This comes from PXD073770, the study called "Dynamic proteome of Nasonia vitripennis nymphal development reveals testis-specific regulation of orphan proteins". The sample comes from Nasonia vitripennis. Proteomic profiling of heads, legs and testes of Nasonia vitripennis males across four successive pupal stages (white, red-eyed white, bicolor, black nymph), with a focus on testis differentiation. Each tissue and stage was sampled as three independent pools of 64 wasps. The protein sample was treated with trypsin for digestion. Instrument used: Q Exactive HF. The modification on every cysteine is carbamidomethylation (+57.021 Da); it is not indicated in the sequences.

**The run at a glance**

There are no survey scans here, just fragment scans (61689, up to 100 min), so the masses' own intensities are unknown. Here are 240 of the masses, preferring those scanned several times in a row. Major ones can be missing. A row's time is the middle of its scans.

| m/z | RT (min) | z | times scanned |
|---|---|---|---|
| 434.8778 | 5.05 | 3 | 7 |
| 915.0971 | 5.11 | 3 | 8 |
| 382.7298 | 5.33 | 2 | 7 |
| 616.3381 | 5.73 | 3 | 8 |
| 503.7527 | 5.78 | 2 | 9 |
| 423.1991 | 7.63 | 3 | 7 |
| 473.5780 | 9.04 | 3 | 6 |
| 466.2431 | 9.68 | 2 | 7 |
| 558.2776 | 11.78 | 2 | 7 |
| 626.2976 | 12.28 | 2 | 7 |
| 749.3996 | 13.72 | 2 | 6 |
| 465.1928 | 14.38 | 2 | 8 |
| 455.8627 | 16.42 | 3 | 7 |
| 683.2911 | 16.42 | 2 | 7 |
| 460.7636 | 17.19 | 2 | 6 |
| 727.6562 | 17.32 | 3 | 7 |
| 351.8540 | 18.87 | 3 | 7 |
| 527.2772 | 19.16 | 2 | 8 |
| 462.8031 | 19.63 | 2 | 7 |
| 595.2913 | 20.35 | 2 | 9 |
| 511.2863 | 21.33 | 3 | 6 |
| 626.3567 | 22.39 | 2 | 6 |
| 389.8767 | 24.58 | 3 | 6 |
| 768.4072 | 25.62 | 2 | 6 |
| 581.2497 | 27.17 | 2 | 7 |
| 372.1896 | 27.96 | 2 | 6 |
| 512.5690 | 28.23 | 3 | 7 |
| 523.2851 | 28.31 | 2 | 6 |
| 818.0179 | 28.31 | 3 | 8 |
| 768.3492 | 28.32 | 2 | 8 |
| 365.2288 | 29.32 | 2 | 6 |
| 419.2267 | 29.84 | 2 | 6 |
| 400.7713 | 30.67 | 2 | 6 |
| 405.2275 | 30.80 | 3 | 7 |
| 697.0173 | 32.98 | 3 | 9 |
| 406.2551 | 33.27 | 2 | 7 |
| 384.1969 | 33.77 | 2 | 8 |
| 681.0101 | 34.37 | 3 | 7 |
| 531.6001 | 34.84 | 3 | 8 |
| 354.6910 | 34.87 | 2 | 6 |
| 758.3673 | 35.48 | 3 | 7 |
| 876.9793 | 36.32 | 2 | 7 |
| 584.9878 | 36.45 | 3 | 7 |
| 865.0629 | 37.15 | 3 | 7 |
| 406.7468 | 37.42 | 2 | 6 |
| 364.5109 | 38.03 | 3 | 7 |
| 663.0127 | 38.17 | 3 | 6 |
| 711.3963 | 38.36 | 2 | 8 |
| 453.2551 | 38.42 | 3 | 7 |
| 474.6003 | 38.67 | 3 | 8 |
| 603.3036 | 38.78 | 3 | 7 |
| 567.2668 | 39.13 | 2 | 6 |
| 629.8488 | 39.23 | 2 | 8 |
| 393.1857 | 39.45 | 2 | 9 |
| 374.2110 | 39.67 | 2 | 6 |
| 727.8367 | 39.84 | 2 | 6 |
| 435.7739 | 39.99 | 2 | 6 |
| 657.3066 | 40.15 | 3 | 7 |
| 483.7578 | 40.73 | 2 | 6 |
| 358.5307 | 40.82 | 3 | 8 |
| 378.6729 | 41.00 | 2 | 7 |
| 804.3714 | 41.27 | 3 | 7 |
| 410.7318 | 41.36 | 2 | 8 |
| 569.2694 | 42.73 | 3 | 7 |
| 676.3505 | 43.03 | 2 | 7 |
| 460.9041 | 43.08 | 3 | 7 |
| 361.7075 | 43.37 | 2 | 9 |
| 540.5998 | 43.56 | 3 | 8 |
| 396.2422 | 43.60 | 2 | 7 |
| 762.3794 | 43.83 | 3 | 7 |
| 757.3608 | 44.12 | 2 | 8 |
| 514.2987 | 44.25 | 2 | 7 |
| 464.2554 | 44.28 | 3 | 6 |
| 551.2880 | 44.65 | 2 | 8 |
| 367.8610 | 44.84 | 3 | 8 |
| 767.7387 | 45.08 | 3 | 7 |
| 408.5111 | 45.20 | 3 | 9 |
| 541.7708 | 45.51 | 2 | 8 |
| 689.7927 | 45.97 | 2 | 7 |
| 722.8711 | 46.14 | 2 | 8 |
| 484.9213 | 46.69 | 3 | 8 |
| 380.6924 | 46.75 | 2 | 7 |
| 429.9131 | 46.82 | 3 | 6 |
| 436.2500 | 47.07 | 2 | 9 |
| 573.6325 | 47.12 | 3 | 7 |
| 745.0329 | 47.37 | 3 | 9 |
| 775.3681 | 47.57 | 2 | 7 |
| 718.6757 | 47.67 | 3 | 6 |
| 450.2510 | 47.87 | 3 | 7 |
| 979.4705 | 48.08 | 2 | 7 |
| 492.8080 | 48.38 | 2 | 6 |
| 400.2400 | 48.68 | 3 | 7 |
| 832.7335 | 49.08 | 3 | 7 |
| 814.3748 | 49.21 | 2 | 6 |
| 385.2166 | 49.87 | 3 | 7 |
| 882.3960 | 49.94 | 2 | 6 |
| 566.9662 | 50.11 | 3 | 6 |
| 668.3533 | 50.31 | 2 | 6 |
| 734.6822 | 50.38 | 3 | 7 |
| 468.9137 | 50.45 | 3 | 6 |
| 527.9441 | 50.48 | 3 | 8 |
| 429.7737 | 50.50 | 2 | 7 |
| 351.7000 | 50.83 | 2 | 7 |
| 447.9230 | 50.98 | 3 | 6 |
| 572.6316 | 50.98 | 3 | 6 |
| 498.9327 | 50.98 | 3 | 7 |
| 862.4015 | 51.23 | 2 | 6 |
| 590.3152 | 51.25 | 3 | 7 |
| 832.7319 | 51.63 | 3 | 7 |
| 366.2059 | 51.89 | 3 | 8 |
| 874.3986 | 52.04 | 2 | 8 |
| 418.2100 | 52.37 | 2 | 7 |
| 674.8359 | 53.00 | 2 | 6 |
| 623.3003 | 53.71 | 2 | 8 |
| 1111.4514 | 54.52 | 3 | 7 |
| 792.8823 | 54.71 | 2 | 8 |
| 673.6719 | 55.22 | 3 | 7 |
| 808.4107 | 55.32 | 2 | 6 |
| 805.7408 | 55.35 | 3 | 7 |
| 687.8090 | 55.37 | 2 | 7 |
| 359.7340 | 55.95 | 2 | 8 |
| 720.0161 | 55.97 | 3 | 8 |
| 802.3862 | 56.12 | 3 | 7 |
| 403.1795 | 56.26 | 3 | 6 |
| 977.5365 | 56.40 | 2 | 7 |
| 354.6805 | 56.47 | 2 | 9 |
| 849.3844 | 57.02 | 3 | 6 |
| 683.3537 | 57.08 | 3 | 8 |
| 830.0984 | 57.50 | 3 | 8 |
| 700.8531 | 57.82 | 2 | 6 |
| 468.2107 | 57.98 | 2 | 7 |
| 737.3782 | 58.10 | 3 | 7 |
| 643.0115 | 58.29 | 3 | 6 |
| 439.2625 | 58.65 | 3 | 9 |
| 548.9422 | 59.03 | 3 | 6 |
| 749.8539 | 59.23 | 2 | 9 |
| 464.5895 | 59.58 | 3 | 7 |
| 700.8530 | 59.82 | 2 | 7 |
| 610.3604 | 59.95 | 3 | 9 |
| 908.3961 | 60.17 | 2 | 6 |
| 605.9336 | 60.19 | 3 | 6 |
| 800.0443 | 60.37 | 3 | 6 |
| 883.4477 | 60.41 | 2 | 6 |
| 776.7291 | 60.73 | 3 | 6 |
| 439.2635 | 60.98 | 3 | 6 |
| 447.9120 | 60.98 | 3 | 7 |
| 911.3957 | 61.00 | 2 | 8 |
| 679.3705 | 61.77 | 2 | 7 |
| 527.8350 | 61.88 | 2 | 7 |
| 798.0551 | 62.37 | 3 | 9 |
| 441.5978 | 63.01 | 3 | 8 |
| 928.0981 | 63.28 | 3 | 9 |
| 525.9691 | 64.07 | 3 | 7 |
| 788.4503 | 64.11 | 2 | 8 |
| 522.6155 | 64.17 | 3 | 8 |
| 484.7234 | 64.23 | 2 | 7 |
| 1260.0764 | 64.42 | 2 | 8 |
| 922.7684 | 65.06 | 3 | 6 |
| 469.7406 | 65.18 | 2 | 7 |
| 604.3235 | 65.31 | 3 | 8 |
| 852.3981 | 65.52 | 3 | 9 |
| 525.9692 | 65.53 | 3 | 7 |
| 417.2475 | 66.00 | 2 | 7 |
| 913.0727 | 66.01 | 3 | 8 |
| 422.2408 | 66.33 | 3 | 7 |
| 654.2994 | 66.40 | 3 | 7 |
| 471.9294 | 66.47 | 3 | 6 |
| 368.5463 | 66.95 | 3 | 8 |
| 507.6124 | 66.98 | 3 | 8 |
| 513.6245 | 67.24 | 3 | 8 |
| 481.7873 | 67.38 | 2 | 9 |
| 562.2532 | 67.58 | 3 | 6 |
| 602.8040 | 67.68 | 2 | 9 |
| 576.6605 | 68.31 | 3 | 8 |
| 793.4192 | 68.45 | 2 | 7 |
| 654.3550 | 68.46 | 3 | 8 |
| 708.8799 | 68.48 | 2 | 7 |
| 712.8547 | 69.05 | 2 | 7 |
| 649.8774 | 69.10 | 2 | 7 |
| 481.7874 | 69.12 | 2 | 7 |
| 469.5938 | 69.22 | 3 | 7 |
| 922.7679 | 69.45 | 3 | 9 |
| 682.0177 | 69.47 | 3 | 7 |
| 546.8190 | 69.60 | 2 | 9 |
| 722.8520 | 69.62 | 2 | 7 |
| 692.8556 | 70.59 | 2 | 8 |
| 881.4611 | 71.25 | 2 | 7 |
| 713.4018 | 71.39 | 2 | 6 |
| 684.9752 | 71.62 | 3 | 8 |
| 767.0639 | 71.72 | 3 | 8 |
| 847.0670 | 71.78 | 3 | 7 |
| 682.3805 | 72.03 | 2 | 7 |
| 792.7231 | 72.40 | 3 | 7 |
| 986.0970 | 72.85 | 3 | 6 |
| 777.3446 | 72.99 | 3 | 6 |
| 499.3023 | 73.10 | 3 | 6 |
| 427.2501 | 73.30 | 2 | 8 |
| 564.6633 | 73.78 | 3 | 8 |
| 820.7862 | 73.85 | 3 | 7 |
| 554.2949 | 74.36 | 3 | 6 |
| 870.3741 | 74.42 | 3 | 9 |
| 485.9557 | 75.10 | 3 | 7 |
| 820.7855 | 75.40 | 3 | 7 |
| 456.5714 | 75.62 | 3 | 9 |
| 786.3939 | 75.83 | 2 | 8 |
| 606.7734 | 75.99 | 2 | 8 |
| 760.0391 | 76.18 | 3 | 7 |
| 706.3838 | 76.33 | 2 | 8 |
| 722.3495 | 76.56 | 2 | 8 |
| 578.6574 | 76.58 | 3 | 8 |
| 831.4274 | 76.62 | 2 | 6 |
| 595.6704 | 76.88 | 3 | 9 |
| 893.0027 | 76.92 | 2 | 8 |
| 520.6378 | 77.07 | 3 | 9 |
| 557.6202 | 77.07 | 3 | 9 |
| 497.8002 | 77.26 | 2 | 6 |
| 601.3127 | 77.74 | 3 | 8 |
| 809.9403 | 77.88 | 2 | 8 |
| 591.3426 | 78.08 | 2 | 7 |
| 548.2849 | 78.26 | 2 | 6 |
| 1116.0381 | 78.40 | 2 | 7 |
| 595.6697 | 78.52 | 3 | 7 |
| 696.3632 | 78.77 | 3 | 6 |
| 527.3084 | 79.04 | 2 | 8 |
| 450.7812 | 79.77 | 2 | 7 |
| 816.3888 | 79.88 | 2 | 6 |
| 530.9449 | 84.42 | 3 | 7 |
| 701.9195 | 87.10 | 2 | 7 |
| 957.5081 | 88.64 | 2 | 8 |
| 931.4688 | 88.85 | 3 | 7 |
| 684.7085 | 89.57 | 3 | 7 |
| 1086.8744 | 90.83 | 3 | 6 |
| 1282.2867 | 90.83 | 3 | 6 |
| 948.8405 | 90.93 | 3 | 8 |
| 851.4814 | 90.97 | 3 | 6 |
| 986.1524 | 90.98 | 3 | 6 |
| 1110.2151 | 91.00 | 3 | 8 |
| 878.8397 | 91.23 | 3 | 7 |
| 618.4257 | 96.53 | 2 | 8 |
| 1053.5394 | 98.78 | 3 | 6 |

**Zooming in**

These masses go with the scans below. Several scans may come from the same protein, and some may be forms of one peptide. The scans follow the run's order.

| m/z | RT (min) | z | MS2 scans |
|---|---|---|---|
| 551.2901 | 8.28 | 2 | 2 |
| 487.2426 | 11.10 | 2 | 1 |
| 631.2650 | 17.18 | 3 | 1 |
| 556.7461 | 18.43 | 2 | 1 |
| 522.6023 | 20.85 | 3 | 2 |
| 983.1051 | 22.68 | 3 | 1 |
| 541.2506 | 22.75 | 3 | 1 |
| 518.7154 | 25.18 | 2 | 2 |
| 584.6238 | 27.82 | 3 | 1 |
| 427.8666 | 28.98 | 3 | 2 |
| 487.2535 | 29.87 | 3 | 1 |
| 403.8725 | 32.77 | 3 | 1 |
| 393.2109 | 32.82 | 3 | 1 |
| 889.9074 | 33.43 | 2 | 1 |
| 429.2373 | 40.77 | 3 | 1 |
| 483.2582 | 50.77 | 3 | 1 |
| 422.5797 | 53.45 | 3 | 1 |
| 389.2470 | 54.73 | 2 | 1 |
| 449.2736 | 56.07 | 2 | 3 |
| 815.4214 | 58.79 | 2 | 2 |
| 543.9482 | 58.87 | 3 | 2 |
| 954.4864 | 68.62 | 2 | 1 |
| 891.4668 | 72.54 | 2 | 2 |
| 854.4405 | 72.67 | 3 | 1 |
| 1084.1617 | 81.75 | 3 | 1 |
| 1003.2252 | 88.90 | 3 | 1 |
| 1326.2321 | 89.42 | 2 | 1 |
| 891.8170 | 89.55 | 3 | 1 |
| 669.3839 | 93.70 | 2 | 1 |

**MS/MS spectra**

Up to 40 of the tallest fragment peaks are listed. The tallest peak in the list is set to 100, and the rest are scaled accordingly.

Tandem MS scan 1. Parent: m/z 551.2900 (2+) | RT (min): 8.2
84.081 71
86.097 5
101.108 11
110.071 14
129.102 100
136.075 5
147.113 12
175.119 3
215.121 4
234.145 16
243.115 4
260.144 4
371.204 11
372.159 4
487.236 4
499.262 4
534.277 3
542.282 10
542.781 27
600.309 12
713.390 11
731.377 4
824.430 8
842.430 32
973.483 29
Identified fragments:
m/z 147.11: y1 +K
m/z 234.15: y2 +S
m/z 371.20: y3 +H
m/z 499.26: y4 +Q
m/z 600.31: y5 +T
m/z 713.39: y6 +I
m/z 842.43: y7 +E
m/z 973.48: y8 +M
m/z 487.24: y8²⁺
m/z 260.14: b2 +KM
m/z 731.38: b6
m/z 129.10: y1-H2O
m/z 824.43: y7-H2O
m/z 243.12: b2-NH3
m/z 372.16: b3-NH3
m/z 101.11: a1
m/z 542.28: p-H2O²⁺
m/z 542.78: p-NH3²⁺
m/z 84.08: imm(K-NH3)
m/z 86.10: imm(L/I)
m/z 110.07: imm(H)
Peptide call: KMEITQHSK (high)
From: 60S ribosomal protein L37a (100118269, A0A7M7IUW2)

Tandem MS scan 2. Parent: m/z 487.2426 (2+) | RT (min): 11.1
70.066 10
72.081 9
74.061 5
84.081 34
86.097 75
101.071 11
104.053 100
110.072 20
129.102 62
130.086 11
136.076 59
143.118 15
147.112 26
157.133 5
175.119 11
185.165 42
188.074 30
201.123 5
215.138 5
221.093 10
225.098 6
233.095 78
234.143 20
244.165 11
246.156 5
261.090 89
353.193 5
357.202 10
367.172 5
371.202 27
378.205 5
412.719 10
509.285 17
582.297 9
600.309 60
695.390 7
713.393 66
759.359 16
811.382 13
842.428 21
Relative to scan 1, the neutral mass is about 128.09 Da lighter. Shared peaks include that scan's y1, y2, y3, y5, y6 and y7.
Identified fragments:
m/z 147.11: y1 +K
m/z 234.14: y2 +S
m/z 371.20: y3 +H
m/z 600.31: y5 +TQ
m/z 713.39: y6 +I
m/z 357.20: y6²⁺
m/z 842.43: y7 +E
m/z 261.09: b2 +ME
m/z 129.10: y1-H2O
m/z 130.09: y1-NH3
m/z 353.19: y3-H2O
m/z 582.30: y5-H2O
m/z 412.72: y7-H2O²⁺
m/z 233.10: a2
m/z 215.14: int IT
m/z 225.10: int HS
m/z 367.17: int TQH
m/z 74.06: imm(T)
m/z 84.08: imm(K-NH3)
m/z 86.10: imm(L/I)
m/z 101.07: imm(Q)
m/z 104.05: imm(M)
m/z 110.07: imm(H)
Peptide call: MEITQHSK (high)
From: 60S ribosomal protein L37a (100118269, A0A7M7IUW2)

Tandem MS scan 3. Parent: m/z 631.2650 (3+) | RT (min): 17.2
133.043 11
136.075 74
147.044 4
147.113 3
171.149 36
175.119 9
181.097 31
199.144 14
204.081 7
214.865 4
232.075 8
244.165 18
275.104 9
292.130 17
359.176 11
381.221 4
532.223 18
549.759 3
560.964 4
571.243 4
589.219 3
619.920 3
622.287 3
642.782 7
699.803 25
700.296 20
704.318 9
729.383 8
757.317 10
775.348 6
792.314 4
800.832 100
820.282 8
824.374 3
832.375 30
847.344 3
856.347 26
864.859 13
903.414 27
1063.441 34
Identified fragments:
m/z 175.12: y1 +R
m/z 824.37: y6
m/z 642.78: y10²⁺
m/z 699.80: y11²⁺ +N
m/z 757.32: y12²⁺ +D
m/z 800.83: y13²⁺ +S
m/z 864.86: y14²⁺ +Q
m/z 292.13: b2 +YQ
m/z 792.31: y13-NH3²⁺
m/z 856.35: y14-NH3²⁺
m/z 275.10: b2-NH3
m/z 133.04: imm(C(cam))
m/z 136.08: imm(Y)
Peptide call: YQSDNSCGRYPTCQR (high)
From: Uncharacterized protein (A0A7M7QII3)

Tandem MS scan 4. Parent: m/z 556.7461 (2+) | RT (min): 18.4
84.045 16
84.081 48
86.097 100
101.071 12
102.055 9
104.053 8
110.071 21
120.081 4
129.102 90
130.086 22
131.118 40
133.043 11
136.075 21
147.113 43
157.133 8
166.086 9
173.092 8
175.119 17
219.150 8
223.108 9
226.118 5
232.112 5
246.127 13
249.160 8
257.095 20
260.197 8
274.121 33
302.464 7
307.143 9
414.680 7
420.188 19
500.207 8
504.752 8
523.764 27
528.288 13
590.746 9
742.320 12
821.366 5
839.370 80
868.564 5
Identified fragments:
m/z 147.11: y1 +K
m/z 307.14: y2 +C
m/z 742.32: y6
m/z 839.37: y7 +P
m/z 420.19: y7²⁺
m/z 500.21: y8²⁺ +C
m/z 274.12: b2 +IC
m/z 129.10: y1-H2O
m/z 130.09: y1-NH3
m/z 821.37: y7-H2O
m/z 246.13: a2
m/z 84.05: imm(Q-NH3)
m/z 84.08: imm(K-NH3)
m/z 86.10: imm(L/I)
m/z 101.07: imm(Q)
m/z 133.04: imm(C(cam))
m/z 136.08: imm(Y)
Peptide call: ICPSGQYCK (high)
From: Uncharacterized protein (A0A7M7QII3)

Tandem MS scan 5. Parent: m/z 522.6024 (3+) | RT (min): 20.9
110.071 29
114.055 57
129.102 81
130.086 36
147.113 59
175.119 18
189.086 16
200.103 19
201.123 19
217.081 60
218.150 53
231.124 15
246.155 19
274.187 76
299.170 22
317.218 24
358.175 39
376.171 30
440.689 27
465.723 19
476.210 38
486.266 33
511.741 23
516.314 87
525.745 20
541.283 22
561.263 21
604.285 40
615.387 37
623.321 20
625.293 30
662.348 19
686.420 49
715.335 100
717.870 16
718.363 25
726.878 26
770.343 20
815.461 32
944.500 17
Identified fragments:
m/z 147.11: y1 +K
m/z 218.15: y2 +A
m/z 317.22: y3 +V
m/z 516.31: y5 +AQ
m/z 615.39: y6 +V
m/z 686.42: y7 +A
m/z 815.46: y8 +E
m/z 944.50: y9 +E
m/z 541.28: y10²⁺ +H
m/z 662.35: y12²⁺ +NK
m/z 726.88: y13²⁺ +E
m/z 114.06: b1 +[Acetyl]-A
m/z 376.17: b6²⁺
m/z 440.69: b7²⁺ +E
m/z 476.21: b8²⁺ +A
m/z 525.75: b9²⁺ +V
m/z 561.26: b10²⁺ +A
m/z 625.29: b11²⁺ +Q
m/z 129.10: y1-H2O
m/z 130.09: y1-NH3
m/z 201.12: y2-NH3
m/z 717.87: y13-H2O²⁺
m/z 718.36: y13-NH3²⁺
m/z 604.29: b5-H2O
m/z 200.10: int AQ
m/z 299.17: int VAQ
m/z 110.07: imm(H)
Peptide call: [Acetyl]-AENKHEEAVAQVAK (high)
From: Serpin domain-containing protein (A0A7M7H6Y7)

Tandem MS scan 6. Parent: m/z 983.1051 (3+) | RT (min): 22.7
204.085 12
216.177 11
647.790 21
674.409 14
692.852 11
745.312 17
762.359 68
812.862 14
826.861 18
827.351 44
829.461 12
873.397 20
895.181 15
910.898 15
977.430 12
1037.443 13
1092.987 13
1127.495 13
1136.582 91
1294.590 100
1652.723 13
Identified fragments:
m/z 762.36: y7
m/z 1294.59: y13
m/z 647.79: y13²⁺
m/z 1037.44: y22²⁺
m/z 745.31: b6
m/z 873.40: b7 +K
m/z 1652.72: b16
m/z 826.86: b16²⁺
m/z 910.90: b18²⁺ +PA
m/z 1092.99: b22²⁺
Peptide call: RDDETQKPSGSSGSGYPAGSGYPDSSQTK selected as M+1 (low)
From: Uncharacterized protein (A0A7M7QII3), if the peptide is right

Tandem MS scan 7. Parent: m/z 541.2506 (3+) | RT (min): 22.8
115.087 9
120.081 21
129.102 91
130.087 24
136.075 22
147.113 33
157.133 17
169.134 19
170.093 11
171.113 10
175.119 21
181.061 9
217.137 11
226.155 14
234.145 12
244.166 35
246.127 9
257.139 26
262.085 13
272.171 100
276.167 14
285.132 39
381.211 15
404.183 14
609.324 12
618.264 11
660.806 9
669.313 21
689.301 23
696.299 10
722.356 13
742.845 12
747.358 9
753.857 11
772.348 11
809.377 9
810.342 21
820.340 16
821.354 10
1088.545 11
Identified fragments:
m/z 147.11: y1 +K
m/z 234.15: y2 +S
m/z 381.21: y3 +F
m/z 609.32: y5 +LD
m/z 669.31: y11²⁺
m/z 742.85: y12²⁺ +F
m/z 285.13: b2 +HF
m/z 129.10: y1-H2O
m/z 130.09: y1-NH3
m/z 660.81: y11-NH3²⁺
m/z 404.18: b3-H2O
m/z 257.14: a2
m/z 120.08: imm(F)
Peptide call: HFHSECSKLDFSK (high)
From: Serpin domain-containing protein (A0A7M7H6Y7)

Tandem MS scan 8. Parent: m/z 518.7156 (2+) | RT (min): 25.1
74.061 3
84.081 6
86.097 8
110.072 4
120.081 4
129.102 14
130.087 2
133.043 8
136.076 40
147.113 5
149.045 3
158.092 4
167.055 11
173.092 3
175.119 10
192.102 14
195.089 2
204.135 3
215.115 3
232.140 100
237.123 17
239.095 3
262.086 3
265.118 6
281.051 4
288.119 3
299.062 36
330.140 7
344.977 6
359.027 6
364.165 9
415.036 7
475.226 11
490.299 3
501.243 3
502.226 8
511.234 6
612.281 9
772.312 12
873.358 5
Identified fragments:
m/z 147.11: y1 +K
m/z 204.14: y2 +G
m/z 364.17: y3 +C
m/z 511.23: y4 +F
m/z 612.28: y5 +T
m/z 772.31: y6 +C
m/z 873.36: y7 +T
m/z 265.12: b2 +YT
m/z 129.10: y1-H2O
m/z 130.09: y1-NH3
m/z 237.12: a2
m/z 74.06: imm(T)
m/z 84.08: imm(K-NH3)
m/z 120.08: imm(F)
m/z 133.04: imm(C(cam))
m/z 136.08: imm(Y)
Peptide call: YTCTFCGK (high)
From: 60S ribosomal protein L37a (100118269, A0A7M7IUW2)

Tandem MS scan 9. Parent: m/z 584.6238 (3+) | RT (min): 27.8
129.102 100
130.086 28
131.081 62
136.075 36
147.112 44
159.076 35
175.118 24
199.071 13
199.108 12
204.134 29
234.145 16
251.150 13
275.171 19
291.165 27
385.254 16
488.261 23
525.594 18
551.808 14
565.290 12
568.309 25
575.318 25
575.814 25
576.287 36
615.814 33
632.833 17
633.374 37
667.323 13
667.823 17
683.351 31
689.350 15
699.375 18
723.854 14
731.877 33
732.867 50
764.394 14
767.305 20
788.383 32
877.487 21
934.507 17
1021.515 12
Identified fragments:
m/z 147.11: y1 +K
m/z 204.13: y2 +G
m/z 275.17: y3 +A
m/z 565.29: y10²⁺
m/z 615.81: y11²⁺ +T
m/z 689.35: y12²⁺ +F
m/z 732.87: y13²⁺ +S
m/z 159.08: b2 +SA
m/z 129.10: y1-H2O
m/z 130.09: y1-NH3
m/z 723.85: y13-H2O²⁺
m/z 788.38: y14-NH3²⁺
m/z 131.08: a2
Peptide call: SAQSFTNDFHKNVAGK selected as M+1 (high)
From: Serpin domain-containing protein (A0A7M7H6Y7)

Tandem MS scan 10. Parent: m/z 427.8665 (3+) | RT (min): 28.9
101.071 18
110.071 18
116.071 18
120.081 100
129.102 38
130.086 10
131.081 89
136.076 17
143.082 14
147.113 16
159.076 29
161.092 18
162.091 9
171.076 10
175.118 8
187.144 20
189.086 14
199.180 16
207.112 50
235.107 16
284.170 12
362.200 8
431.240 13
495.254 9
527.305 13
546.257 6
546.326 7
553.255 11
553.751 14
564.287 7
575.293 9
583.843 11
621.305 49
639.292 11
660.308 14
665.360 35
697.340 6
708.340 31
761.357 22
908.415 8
Identified fragments:
m/z 147.11: y1 +K
m/z 284.17: y2 +H
m/z 431.24: y3 +F
m/z 660.31: y5 +ND
m/z 761.36: y6 +T
m/z 159.08: b2 +SA
m/z 129.10: y1-H2O
m/z 130.09: y1-NH3
m/z 553.26: y9-H2O²⁺
m/z 553.75: y9-NH3²⁺
m/z 131.08: a2
m/z 207.11: int SF-CO
m/z 235.11: int SF
m/z 101.07: imm(Q)
m/z 110.07: imm(H)
m/z 120.08: imm(F)
Peptide call: SAQSFTNDFHK (high)
From: Serpin domain-containing protein (A0A7M7H6Y7)

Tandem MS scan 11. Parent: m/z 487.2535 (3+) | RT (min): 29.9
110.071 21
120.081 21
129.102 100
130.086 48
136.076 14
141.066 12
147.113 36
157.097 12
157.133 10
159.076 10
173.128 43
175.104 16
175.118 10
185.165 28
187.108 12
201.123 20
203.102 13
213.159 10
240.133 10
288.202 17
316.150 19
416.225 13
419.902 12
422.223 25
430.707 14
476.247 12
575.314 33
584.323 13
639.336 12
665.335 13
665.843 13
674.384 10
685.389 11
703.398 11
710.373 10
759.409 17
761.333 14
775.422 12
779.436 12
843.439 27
Identified fragments:
m/z 147.11: y1 +K
m/z 843.44: y7
m/z 422.22: y7²⁺
m/z 203.10: b2 +TT
m/z 129.10: y1-H2O
m/z 130.09: y1-NH3
m/z 779.44: y7-CH4SO
m/z 316.15: int TVD
m/z 110.07: imm(H)
Peptide call: TTTVDVPTM[Oxidation]HITK (fairly high)
From: Serpin domain-containing protein (A0A7M7H6Y7)

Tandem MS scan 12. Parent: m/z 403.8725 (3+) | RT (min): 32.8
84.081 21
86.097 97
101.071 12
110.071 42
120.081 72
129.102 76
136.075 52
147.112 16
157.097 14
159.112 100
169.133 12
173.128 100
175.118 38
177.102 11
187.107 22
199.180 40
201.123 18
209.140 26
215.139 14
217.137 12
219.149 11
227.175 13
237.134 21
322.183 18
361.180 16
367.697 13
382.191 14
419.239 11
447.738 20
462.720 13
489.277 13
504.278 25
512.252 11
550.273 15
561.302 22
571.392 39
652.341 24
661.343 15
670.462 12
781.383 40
Identified fragments:
m/z 175.12: y1 +R
m/z 550.27: y4 +SCK
m/z 462.72: y7²⁺ +GVW[Dioxidation]
m/z 512.25: y8²⁺ +V
m/z 187.11: b2 +SV
m/z 159.11: a2
m/z 84.08: imm(K-NH3)
Peptide call: SVVGVW[Dioxidation]SCKR (low)
From: 60S ribosomal protein L37a (100118269, A0A7M7IUW2), if the peptide is right

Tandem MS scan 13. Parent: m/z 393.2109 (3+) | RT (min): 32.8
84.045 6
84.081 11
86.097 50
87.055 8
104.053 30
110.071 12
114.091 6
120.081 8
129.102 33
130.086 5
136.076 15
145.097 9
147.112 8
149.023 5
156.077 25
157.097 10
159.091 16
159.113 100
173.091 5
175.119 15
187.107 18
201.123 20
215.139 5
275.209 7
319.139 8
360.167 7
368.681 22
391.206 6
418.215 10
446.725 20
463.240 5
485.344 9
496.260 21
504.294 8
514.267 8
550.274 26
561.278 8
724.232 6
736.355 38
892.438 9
Identified fragments:
m/z 175.12: y1 +R
m/z 463.24: y3 +CK
m/z 550.27: y4 +S
m/z 736.36: y5 +W
m/z 368.68: y5²⁺
m/z 418.22: y6²⁺ +V
m/z 892.44: y7 +G
m/z 446.73: y7²⁺
m/z 496.26: y8²⁺ +V
m/z 187.11: b2 +SV
m/z 360.17: y5-NH3²⁺
m/z 159.11: a2
m/z 129.10: int VG-CO
m/z 157.10: int VG
m/z 84.08: imm(K-NH3)
m/z 159.09: imm(W)
Peptide call: SVVGVWSCKR (high)
From: 60S ribosomal protein L37a (100118269, A0A7M7IUW2)

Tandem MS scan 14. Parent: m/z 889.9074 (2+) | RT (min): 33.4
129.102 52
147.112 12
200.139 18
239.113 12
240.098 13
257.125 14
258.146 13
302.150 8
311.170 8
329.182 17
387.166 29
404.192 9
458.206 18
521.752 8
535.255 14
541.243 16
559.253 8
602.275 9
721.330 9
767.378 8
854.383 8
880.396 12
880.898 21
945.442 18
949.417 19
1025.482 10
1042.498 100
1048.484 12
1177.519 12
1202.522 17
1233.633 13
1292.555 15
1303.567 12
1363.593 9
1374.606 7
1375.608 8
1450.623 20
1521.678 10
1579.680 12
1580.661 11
Identified fragments:
m/z 147.11: y1 +K
m/z 535.26: y4 +CVE
m/z 721.33: y5 +W
m/z 949.42: y7 +NN
m/z 1048.48: y8 +V
m/z 1177.52: y9 +E
m/z 1292.56: y10 +D
m/z 1363.59: y11 +A
m/z 1450.62: y12 +S
m/z 854.38: y14²⁺ +KE
m/z 200.14: b2 +AK
m/z 329.18: b3 +E
m/z 602.28: b6 +SAD
m/z 129.10: y1-H2O
m/z 258.15: y2-H2O
m/z 311.17: b3-H2O
m/z 880.90: p-H2O²⁺
Peptide call: AKESADEVNNWCVEK (high)
From: Serpin domain-containing protein (A0A7M7H6Y7)
Likely co-fragmented peptide: QQFATCPPANEQMQK/2 at m/z 889.40, with b2 257.13, b3 404.19, y8 945.44, y9 1042.50, y10 1202.52, y11 1303.57, y12 1374.61, y13 1521.68

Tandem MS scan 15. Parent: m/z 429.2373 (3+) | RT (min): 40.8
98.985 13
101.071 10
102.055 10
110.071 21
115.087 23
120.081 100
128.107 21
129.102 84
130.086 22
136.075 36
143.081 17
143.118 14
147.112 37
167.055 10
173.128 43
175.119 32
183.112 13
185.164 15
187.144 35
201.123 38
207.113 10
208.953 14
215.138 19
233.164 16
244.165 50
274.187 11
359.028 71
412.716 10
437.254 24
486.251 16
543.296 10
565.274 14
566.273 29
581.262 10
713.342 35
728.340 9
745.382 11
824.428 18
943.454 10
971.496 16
Identified fragments:
m/z 147.11: y1 +K
m/z 244.17: y2 +P
m/z 824.43: y8
m/z 412.72: y8²⁺
m/z 971.50: y9 +F
m/z 486.25: y9²⁺
m/z 201.12: b2 +VT
m/z 129.10: y1-H2O
m/z 130.09: y1-NH3
m/z 183.11: b2-H2O
m/z 173.13: a2
m/z 102.06: imm(E)
m/z 110.07: imm(H)
m/z 120.08: imm(F)
Peptide call: VTLFSGHVAEPK selected as M+1 (fairly high)
From: Serpin domain-containing protein (A0A7M7H6Y7)

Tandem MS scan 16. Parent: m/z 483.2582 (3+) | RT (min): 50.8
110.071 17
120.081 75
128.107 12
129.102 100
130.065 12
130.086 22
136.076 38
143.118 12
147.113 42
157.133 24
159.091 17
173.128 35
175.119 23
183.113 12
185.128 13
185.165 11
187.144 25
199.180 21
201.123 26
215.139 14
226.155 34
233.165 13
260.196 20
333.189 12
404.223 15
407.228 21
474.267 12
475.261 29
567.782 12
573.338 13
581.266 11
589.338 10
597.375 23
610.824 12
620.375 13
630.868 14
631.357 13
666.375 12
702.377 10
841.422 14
Identified fragments:
m/z 407.23: y3 +PKY
m/z 567.78: y10²⁺
m/z 201.12: b2 +VT
m/z 183.11: b2-H2O
m/z 173.13: a2
m/z 110.07: imm(H)
m/z 120.08: imm(F)
m/z 136.08: imm(Y)
Peptide call: VTLFSGHVAEPKY (low)
From: Serpin domain-containing protein (A0A7M7H6Y7), if the peptide is right

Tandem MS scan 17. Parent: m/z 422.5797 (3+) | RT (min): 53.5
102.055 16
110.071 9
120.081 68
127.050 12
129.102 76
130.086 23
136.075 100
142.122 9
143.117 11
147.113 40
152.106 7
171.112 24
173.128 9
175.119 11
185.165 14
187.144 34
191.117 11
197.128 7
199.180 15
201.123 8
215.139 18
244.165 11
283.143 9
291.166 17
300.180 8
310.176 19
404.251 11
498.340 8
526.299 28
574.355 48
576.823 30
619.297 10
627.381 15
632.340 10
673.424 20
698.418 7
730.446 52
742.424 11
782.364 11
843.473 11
Identified fragments:
m/z 147.11: y1 +K
m/z 310.18: y2 +Y
m/z 526.30: y8²⁺
m/z 576.82: y9²⁺ +T
m/z 215.14: b2 +LT
m/z 300.18: b5²⁺ +IDR
m/z 843.47: b7 +PF
m/z 129.10: y1-H2O
m/z 130.09: y1-NH3
m/z 197.13: b2-H2O
m/z 187.14: a2
m/z 120.08: imm(F)
m/z 136.08: imm(Y)
Peptide call: LTIDRPFIYK (high)
From: a variant or close relative of Serpin domain-containing protein (A0A7M7H6Y7)
Likely co-fragmented peptide: LGVGLLSGK/2 at m/z 422.27, with b2 171.11, y3 291.17, y4 404.25, y6 574.36, y7 673.42, y8 730.45

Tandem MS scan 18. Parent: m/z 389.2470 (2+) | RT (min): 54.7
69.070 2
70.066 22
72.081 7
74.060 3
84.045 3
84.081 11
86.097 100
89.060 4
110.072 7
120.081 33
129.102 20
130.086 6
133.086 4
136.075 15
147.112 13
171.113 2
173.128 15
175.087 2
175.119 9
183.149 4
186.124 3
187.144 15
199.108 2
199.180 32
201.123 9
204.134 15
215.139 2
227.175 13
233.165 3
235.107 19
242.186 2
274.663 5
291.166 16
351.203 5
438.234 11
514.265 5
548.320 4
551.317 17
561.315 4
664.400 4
Identified fragments:
m/z 147.11: y1 +K
m/z 204.13: y2 +G
m/z 291.17: y3 +S
m/z 438.23: y4 +F
m/z 551.32: y5 +I
m/z 664.40: y6 +L
m/z 227.18: b2 +IL
m/z 129.10: y1-H2O
m/z 130.09: y1-NH3
m/z 186.12: y2-H2O
m/z 199.18: a2
m/z 235.11: int FS
m/z 84.08: imm(K-NH3)
m/z 86.10: imm(L/I)
m/z 120.08: imm(F)
Peptide call: ILIFSGK (high)
From: Phosphomevalonate kinase (100120840, A0A7M7G5T3)

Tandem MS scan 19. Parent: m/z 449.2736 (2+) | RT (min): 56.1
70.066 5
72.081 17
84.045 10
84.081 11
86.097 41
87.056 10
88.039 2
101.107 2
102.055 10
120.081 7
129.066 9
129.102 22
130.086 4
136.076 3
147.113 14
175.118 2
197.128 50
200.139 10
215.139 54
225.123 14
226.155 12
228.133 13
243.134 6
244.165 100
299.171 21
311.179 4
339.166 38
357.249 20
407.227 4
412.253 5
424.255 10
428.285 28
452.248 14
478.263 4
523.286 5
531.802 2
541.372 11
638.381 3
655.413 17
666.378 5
Identified fragments:
m/z 147.11: y1 +K
m/z 244.17: y2 +P
m/z 357.25: y3 +L
m/z 428.29: y4 +A
m/z 541.37: y5 +L
m/z 655.41: y6 +N
m/z 243.13: b2 +EI
m/z 129.10: y1-H2O
m/z 130.09: y1-NH3
m/z 226.16: y2-H2O
m/z 638.38: y6-NH3
m/z 225.12: b2-H2O
m/z 339.17: b3-H2O
m/z 452.25: b4-H2O
m/z 523.29: b5-H2O
m/z 102.06: a1
m/z 215.14: a2
m/z 200.14: int IN-CO
m/z 228.13: int IN
m/z 299.17: int NLA
m/z 412.25: int INLA
m/z 70.07: imm(P)
m/z 84.05: imm(E-H2O)
m/z 84.08: imm(K-NH3)
m/z 86.10: imm(L/I)
m/z 87.06: imm(N)
m/z 101.11: imm(K)
Peptide call: EINLALPK (high)
From: Serpin domain-containing protein (A0A7M7H6Y7)

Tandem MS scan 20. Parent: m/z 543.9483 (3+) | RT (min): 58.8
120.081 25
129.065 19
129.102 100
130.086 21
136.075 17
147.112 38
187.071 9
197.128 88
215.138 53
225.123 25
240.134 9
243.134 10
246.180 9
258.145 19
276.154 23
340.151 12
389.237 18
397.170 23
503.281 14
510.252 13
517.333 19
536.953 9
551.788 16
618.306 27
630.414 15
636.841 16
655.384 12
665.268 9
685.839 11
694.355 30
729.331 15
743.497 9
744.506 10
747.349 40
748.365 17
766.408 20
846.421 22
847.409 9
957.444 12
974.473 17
Identified fragments:
m/z 147.11: y1 +K
m/z 276.15: y2 +E
m/z 389.24: y3 +L
m/z 503.28: y4 +N
m/z 618.31: y5 +D
m/z 747.35: y6 +E
m/z 846.42: y7 +V
m/z 974.47: y8 +Q
m/z 551.79: y9²⁺ +K
m/z 636.84: y11²⁺ +GL
m/z 694.36: y12²⁺ +D
m/z 243.13: b2 +EI
m/z 129.10: y1-H2O
m/z 130.09: y1-NH3
m/z 258.15: y2-H2O
m/z 957.44: y8-NH3
m/z 685.84: y12-NH3²⁺
m/z 225.12: b2-H2O
m/z 340.15: b3-H2O
m/z 397.17: b4-H2O
m/z 510.25: b5-H2O
m/z 766.41: b7-H2O
m/z 215.14: a2
Peptide call: EIDGLKQVEDNLEK (high)
From: Serpin domain-containing protein (A0A7M7H6Y7)

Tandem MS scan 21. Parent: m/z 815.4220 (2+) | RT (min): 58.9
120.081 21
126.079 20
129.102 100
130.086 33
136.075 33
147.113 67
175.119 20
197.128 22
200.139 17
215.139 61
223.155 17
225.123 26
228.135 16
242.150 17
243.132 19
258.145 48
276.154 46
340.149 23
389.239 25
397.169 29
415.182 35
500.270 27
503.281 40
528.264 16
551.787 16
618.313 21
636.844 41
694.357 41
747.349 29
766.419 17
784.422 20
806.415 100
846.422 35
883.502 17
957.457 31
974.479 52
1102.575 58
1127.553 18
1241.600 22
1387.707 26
The same neutral mass as scan 20, at another charge and at about the same time. Shared peaks include that scan's y4, y5, y6, y7, y8, y9²⁺, y11²⁺ and y12²⁺.
Identified fragments:
m/z 147.11: y1 +K
m/z 276.15: y2 +E
m/z 389.24: y3 +L
m/z 503.28: y4 +N
m/z 618.31: y5 +D
m/z 747.35: y6 +E
m/z 846.42: y7 +V
m/z 974.48: y8 +Q
m/z 1102.58: y9 +K
m/z 551.79: y9²⁺
m/z 636.84: y11²⁺ +GL
m/z 1387.71: y12 +D
m/z 694.36: y12²⁺
m/z 243.13: b2 +EI
m/z 415.18: b4 +DG
m/z 528.26: b5 +L
m/z 784.42: b7 +KQ
m/z 883.50: b8 +V
m/z 1127.55: b10 +ED
m/z 1241.60: b11 +N
m/z 129.10: y1-H2O
m/z 130.09: y1-NH3
m/z 258.15: y2-H2O
m/z 957.46: y8-NH3
m/z 225.12: b2-H2O
m/z 340.15: b3-H2O
m/z 397.17: b4-H2O
m/z 766.42: b7-H2O
m/z 215.14: a2
m/z 500.27: a5
m/z 806.42: p-H2O²⁺
m/z 200.14: int QV-CO
m/z 228.14: int QV
Peptide call: EIDGLKQVEDNLEK (high)
From: Serpin domain-containing protein (A0A7M7H6Y7)

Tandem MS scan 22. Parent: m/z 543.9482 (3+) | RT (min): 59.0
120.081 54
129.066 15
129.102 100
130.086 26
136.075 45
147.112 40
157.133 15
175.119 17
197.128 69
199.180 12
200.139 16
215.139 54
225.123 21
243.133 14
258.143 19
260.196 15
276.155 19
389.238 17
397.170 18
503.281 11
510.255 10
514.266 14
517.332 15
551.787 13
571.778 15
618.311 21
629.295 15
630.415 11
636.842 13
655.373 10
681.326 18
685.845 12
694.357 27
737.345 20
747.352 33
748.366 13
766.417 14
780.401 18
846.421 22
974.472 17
The same precursor as scan 20 and at about the same time. The peaks in common include that scan's y4, y5, y6, y7, y8, y9²⁺, y11²⁺ and y12²⁺.
Identified fragments:
m/z 147.11: y1 +K
m/z 276.16: y2 +E
m/z 389.24: y3 +L
m/z 503.28: y4 +N
m/z 618.31: y5 +D
m/z 747.35: y6 +E
m/z 846.42: y7 +V
m/z 974.47: y8 +Q
m/z 551.79: y9²⁺ +K
m/z 636.84: y11²⁺ +GL
m/z 694.36: y12²⁺ +D
m/z 243.13: b2 +EI
m/z 129.10: y1-H2O
m/z 130.09: y1-NH3
m/z 258.14: y2-H2O
m/z 685.85: y12-NH3²⁺
m/z 225.12: b2-H2O
m/z 397.17: b4-H2O
m/z 510.26: b5-H2O
m/z 215.14: a2
Peptide call: EIDGLKQVEDNLEK (high)
From: Serpin domain-containing protein (A0A7M7H6Y7)

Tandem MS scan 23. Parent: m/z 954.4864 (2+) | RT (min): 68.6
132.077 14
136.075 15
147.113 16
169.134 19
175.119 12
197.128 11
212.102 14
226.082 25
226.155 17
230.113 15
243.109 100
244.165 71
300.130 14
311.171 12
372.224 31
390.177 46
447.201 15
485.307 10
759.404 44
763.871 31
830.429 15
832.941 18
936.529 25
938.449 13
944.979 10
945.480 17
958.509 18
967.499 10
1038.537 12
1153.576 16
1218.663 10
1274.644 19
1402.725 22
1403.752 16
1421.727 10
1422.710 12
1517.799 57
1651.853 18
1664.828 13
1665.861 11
Identified fragments:
m/z 175.12: y1 +R
m/z 1517.80: b15
m/z 945.48: p-H2O²⁺
Peptide call: LAGGENLGFNNAVFLSER (low)
From: glutaminase (A0A7M7ITK3), if the peptide is right

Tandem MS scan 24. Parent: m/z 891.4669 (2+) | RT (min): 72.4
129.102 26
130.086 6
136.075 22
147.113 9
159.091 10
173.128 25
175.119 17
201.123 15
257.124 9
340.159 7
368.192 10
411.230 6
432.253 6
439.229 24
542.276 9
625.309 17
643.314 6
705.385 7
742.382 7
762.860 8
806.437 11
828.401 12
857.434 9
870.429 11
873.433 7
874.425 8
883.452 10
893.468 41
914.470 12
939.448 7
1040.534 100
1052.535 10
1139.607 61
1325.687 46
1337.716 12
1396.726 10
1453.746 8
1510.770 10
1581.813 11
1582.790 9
Identified fragments:
m/z 175.12: y1 +R
m/z 432.25: y4 +ASV
m/z 705.39: y7 +TTA
m/z 806.44: y8 +T
m/z 893.47: y9 +S
m/z 1040.53: y10 +F
m/z 1139.61: y11 +V
m/z 1325.69: y12 +W
m/z 1396.73: y13 +A
m/z 1453.75: y14 +G
m/z 1510.77: y15 +G
m/z 1581.81: y16 +A
m/z 201.12: b2 +TV
m/z 643.31: b7
m/z 742.38: b8 +V
m/z 368.19: b5-H2O
m/z 439.23: b6-H2O
m/z 625.31: b7-H2O
m/z 173.13: a2
m/z 257.12: int AGGA
m/z 159.09: imm(W)
Peptide call: TVAGGAWVFSTTTAASVR (high)
From: 60S ribosomal protein L37a (100118269, A0A7M7IUW2)

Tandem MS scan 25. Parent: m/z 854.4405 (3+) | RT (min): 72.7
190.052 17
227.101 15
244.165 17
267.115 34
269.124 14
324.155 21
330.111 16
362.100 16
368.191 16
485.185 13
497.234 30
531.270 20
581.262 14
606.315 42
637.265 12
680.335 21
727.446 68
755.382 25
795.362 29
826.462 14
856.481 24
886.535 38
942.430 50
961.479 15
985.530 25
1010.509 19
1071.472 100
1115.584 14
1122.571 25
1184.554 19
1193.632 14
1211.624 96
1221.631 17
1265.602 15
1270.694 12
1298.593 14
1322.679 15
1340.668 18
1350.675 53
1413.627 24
Identified fragments:
m/z 727.45: y7
m/z 856.48: y8 +E
m/z 985.53: y9 +E
m/z 1211.62: y11 +PE
m/z 606.32: y11²⁺
m/z 1340.67: y12 +E
m/z 755.38: b6
m/z 1122.57: b11
m/z 1221.63: b12 +V
m/z 1350.68: b13 +E
m/z 1193.63: a12
m/z 1322.68: a13
m/z 269.12: int PGGG
m/z 368.19: int PGGGV
m/z 485.19: int EPEE
m/z 497.23: int PGGGVE
Peptide call: RPDSWIVPGGGVEPEEEPAVTALR (fairly high)
From: diphosphoinositol-polyphosphate diphosphatase (100115583, A0A7M7HB94)
Likely co-fragmented peptide: MYDNIEFDVNEYR/2 at m/z 854.37, with y4 581.26, b5 637.27, y5 680.34, y6 795.36, y7 942.43, y8 1071.47, y9 1184.55, y10 1298.59, y11 1413.63

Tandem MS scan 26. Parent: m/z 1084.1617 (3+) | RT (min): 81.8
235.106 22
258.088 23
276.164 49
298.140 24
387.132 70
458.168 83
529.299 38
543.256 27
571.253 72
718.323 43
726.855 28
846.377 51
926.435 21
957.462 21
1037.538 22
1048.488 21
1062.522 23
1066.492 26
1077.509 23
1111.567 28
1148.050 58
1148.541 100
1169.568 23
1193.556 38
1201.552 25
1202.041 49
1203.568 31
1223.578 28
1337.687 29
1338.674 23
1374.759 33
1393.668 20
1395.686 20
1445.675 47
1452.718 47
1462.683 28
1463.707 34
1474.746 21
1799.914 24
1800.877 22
Identified fragments: no assignments
Peptide call: no reliable match

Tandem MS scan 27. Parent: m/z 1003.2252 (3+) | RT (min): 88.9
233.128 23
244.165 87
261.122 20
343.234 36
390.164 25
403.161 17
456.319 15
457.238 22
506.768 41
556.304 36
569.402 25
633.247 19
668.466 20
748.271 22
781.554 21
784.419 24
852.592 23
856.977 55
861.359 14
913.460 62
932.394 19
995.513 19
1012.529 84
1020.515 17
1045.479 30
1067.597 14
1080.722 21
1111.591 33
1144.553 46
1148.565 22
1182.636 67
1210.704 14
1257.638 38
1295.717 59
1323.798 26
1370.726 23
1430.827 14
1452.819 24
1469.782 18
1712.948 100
Identified fragments:
m/z 244.17: y2 +PK
m/z 343.23: y3 +V
m/z 456.32: y4 +I
m/z 569.40: y5 +I
m/z 668.47: y6 +V
m/z 781.55: y7 +L
m/z 852.59: y8 +A
m/z 1323.80: y12
m/z 1452.82: y13 +E
m/z 1712.95: y15 +PY
m/z 856.98: y15²⁺
m/z 784.42: b7
m/z 913.46: b8 +E
m/z 457.24: b8²⁺
m/z 1012.53: b9 +V
m/z 506.77: b9²⁺
m/z 1111.59: b10 +V
m/z 556.30: b10²⁺
m/z 1182.64: b11 +A
m/z 1295.72: b12 +L
m/z 995.51: b9-NH3
m/z 233.13: int PY-CO
m/z 261.12: int PY
m/z 390.16: int PYE
m/z 633.25: int PYENE
Peptide call: DLKELNAEVVALPYENEDLALVIIVPK (high)
From: Serpin domain-containing protein (A0A7M7H6Y7)

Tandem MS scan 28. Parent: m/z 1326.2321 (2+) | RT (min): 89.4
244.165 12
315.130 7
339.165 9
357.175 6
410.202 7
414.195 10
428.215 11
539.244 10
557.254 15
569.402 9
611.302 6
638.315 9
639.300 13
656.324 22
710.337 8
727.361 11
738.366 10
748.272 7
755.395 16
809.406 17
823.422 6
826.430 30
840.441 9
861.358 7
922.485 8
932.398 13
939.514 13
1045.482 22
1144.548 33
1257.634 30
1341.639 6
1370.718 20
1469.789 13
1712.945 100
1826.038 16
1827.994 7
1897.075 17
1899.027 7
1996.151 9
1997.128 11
Relative to scan 27, this peptide measures about 356.20 Da lighter. The peaks in common include scan 27's y2, y5 and y15. Shifted by that mass: that scan's b7 to 428.22 (b4 here), b8 to 557.25 (b5 here), b9 to 656.32 (b6 here), b10 to 755.40 (b7 here), b11 to 826.43 (b8 here).
Identified fragments:
m/z 244.17: y2 +PK
m/z 569.40: y5 +IIV
m/z 1712.95: y15
m/z 1826.04: y16 +L
m/z 1897.08: y17 +A
m/z 1996.15: y18 +V
m/z 357.18: b3 +ELN
m/z 428.22: b4 +A
m/z 557.25: b5 +E
m/z 656.32: b6 +V
m/z 755.40: b7 +V
m/z 826.43: b8 +A
m/z 939.51: b9 +L
m/z 339.17: b3-H2O
m/z 410.20: b4-H2O
m/z 539.24: b5-H2O
m/z 638.32: b6-H2O
m/z 639.30: b6-NH3
m/z 738.37: b7-NH3
m/z 809.41: b8-NH3
m/z 922.49: b9-NH3
m/z 315.13: int NAE
m/z 414.20: int NAEV
Peptide call: ELNAEVVALPYENEDLALVIIVPK (fairly high)
From: Serpin domain-containing protein (A0A7M7H6Y7)

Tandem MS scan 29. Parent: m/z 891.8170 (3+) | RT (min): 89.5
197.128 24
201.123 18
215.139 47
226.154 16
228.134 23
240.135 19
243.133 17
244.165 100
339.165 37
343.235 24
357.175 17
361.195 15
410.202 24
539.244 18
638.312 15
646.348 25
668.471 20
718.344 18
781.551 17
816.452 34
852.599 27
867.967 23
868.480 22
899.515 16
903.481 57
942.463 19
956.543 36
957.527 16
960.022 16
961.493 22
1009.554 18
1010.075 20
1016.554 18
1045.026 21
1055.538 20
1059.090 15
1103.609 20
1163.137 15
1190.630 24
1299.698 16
Identified fragments:
m/z 244.17: y2 +PK
m/z 343.24: y3 +V
m/z 668.47: y6 +VII
m/z 781.55: y7 +L
m/z 852.60: y8 +A
m/z 867.97: y15²⁺
m/z 960.02: y17²⁺ +AL
m/z 1009.55: y18²⁺ +V
m/z 1059.09: y19²⁺ +V
m/z 243.13: b2 +EL
m/z 357.18: b3 +N
m/z 226.15: y2-H2O
m/z 339.17: b3-H2O
m/z 410.20: b4-H2O
m/z 539.24: b5-H2O
m/z 638.31: b6-H2O
m/z 215.14: a2
m/z 197.13: int VP
m/z 228.13: int LN
Peptide call: ELNAEVVALPYENEDLALVIIVPK + a sodium ion in place of a proton (+21.982 Da) (site open) (low)
From: Serpin domain-containing protein (A0A7M7H6Y7), if the peptide is right

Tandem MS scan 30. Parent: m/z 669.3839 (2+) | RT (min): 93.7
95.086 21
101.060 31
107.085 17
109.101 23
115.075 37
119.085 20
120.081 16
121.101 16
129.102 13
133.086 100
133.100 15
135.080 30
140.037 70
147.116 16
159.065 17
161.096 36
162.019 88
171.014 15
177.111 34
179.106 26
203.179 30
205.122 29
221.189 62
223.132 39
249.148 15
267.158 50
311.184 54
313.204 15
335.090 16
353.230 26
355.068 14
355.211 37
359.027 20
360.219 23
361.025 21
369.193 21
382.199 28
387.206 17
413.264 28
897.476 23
Identified fragments: no assignments
Peptide call: unassigned

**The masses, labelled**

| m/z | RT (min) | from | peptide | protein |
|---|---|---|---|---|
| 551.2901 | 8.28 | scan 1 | KMEITQHSK | 60S ribosomal protein L37a (A0A7M7IUW2) |
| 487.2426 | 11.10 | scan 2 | MEITQHSK | 60S ribosomal protein L37a (A0A7M7IUW2) |
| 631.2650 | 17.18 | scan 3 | YQSDNSCGRYPTCQR | Uncharacterized protein (A0A7M7QII3) |
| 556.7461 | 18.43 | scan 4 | ICPSGQYCK | Uncharacterized protein (A0A7M7QII3) |
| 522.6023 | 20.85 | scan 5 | [Acetyl]-AENKHEEAVAQVAK | Serpin domain-containing protein (A0A7M7H6Y7) |
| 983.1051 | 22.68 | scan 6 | RDDETQKPSGSSGSGYPAGSGYPDSSQTK selected as M+1 (uncertain) | Uncharacterized protein (A0A7M7QII3), if the peptide is right |
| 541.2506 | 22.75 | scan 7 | HFHSECSKLDFSK | Serpin domain-containing protein (A0A7M7H6Y7) |
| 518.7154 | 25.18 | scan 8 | YTCTFCGK | 60S ribosomal protein L37a (A0A7M7IUW2) |
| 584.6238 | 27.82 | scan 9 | SAQSFTNDFHKNVAGK selected as M+1 | Serpin domain-containing protein (A0A7M7H6Y7) |
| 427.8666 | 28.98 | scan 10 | SAQSFTNDFHK | Serpin domain-containing protein (A0A7M7H6Y7) |
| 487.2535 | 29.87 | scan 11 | TTTVDVPTM[Oxidation]HITK | Serpin domain-containing protein (A0A7M7H6Y7) |
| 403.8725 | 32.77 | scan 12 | SVVGVW[Dioxidation]SCKR (only a guess) | 60S ribosomal protein L37a (A0A7M7IUW2), if the peptide is right |
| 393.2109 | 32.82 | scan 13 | SVVGVWSCKR | 60S ribosomal protein L37a (A0A7M7IUW2) |
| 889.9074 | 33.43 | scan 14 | AKESADEVNNWCVEK | Serpin domain-containing protein (A0A7M7H6Y7) |
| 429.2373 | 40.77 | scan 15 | VTLFSGHVAEPK selected as M+1 | Serpin domain-containing protein (A0A7M7H6Y7) |
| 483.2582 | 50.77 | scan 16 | VTLFSGHVAEPKY (only a guess) | Serpin domain-containing protein (A0A7M7H6Y7), if the peptide is right |
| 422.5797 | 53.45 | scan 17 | LTIDRPFIYK | a variant or close relative of Serpin domain-containing protein (A0A7M7H6Y7) |
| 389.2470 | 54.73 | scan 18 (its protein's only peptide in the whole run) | ILIFSGK | Phosphomevalonate kinase (A0A7M7G5T3) (rests on one peptide) |
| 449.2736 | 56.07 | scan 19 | EINLALPK | Serpin domain-containing protein (A0A7M7H6Y7) |
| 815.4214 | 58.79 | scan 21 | EIDGLKQVEDNLEK | Serpin domain-containing protein (A0A7M7H6Y7) |
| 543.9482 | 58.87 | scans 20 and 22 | EIDGLKQVEDNLEK | Serpin domain-containing protein (A0A7M7H6Y7) |
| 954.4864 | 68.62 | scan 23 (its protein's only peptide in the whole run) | LAGGENLGFNNAVFLSER (only a guess) | glutaminase (A0A7M7ITK3), if the peptide is right (rests on one peptide) |
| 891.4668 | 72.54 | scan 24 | TVAGGAWVFSTTTAASVR | 60S ribosomal protein L37a (A0A7M7IUW2) |
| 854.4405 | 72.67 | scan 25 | RPDSWIVPGGGVEPEEEPAVTALR | diphosphoinositol-polyphosphate diphosphatase (A0A7M7HB94) |
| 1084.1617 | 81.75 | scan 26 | unknown | - |
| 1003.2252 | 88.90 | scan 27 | DLKELNAEVVALPYENEDLALVIIVPK | Serpin domain-containing protein (A0A7M7H6Y7) |
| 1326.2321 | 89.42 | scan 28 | ELNAEVVALPYENEDLALVIIVPK | Serpin domain-containing protein (A0A7M7H6Y7) |
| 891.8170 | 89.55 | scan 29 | ELNAEVVALPYENEDLALVIIVPK with a sodium ion in place of a proton (+21.982 Da); the site is not settled (only a guess) | Serpin domain-containing protein (A0A7M7H6Y7), if the peptide is right |
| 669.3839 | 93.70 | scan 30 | unknown | - |

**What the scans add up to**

- Scans 1, 2, 8, 13 and 24: 5 peptides of 60S ribosomal protein L37a (100118269, A0A7M7IUW2). These scans cover residues 87-103, 109-118 and 122-139 of its 151 residues. Scan 12 may belong here too.
- Scans 3 and 4: 2 peptides of Uncharacterized protein (A0A7M7QII3). These scans cover residues 90-104 and 116-124 of its 433 residues. Scan 6 may belong here too.
- Scans 5, 7, 9, 10, 11, 14, 15, 17, 19, 20, 21, 22, 27 and 28: 12 peptides of Serpin domain-containing protein (A0A7M7H6Y7) or of its close relatives. Scans 16 and 29 may belong here too.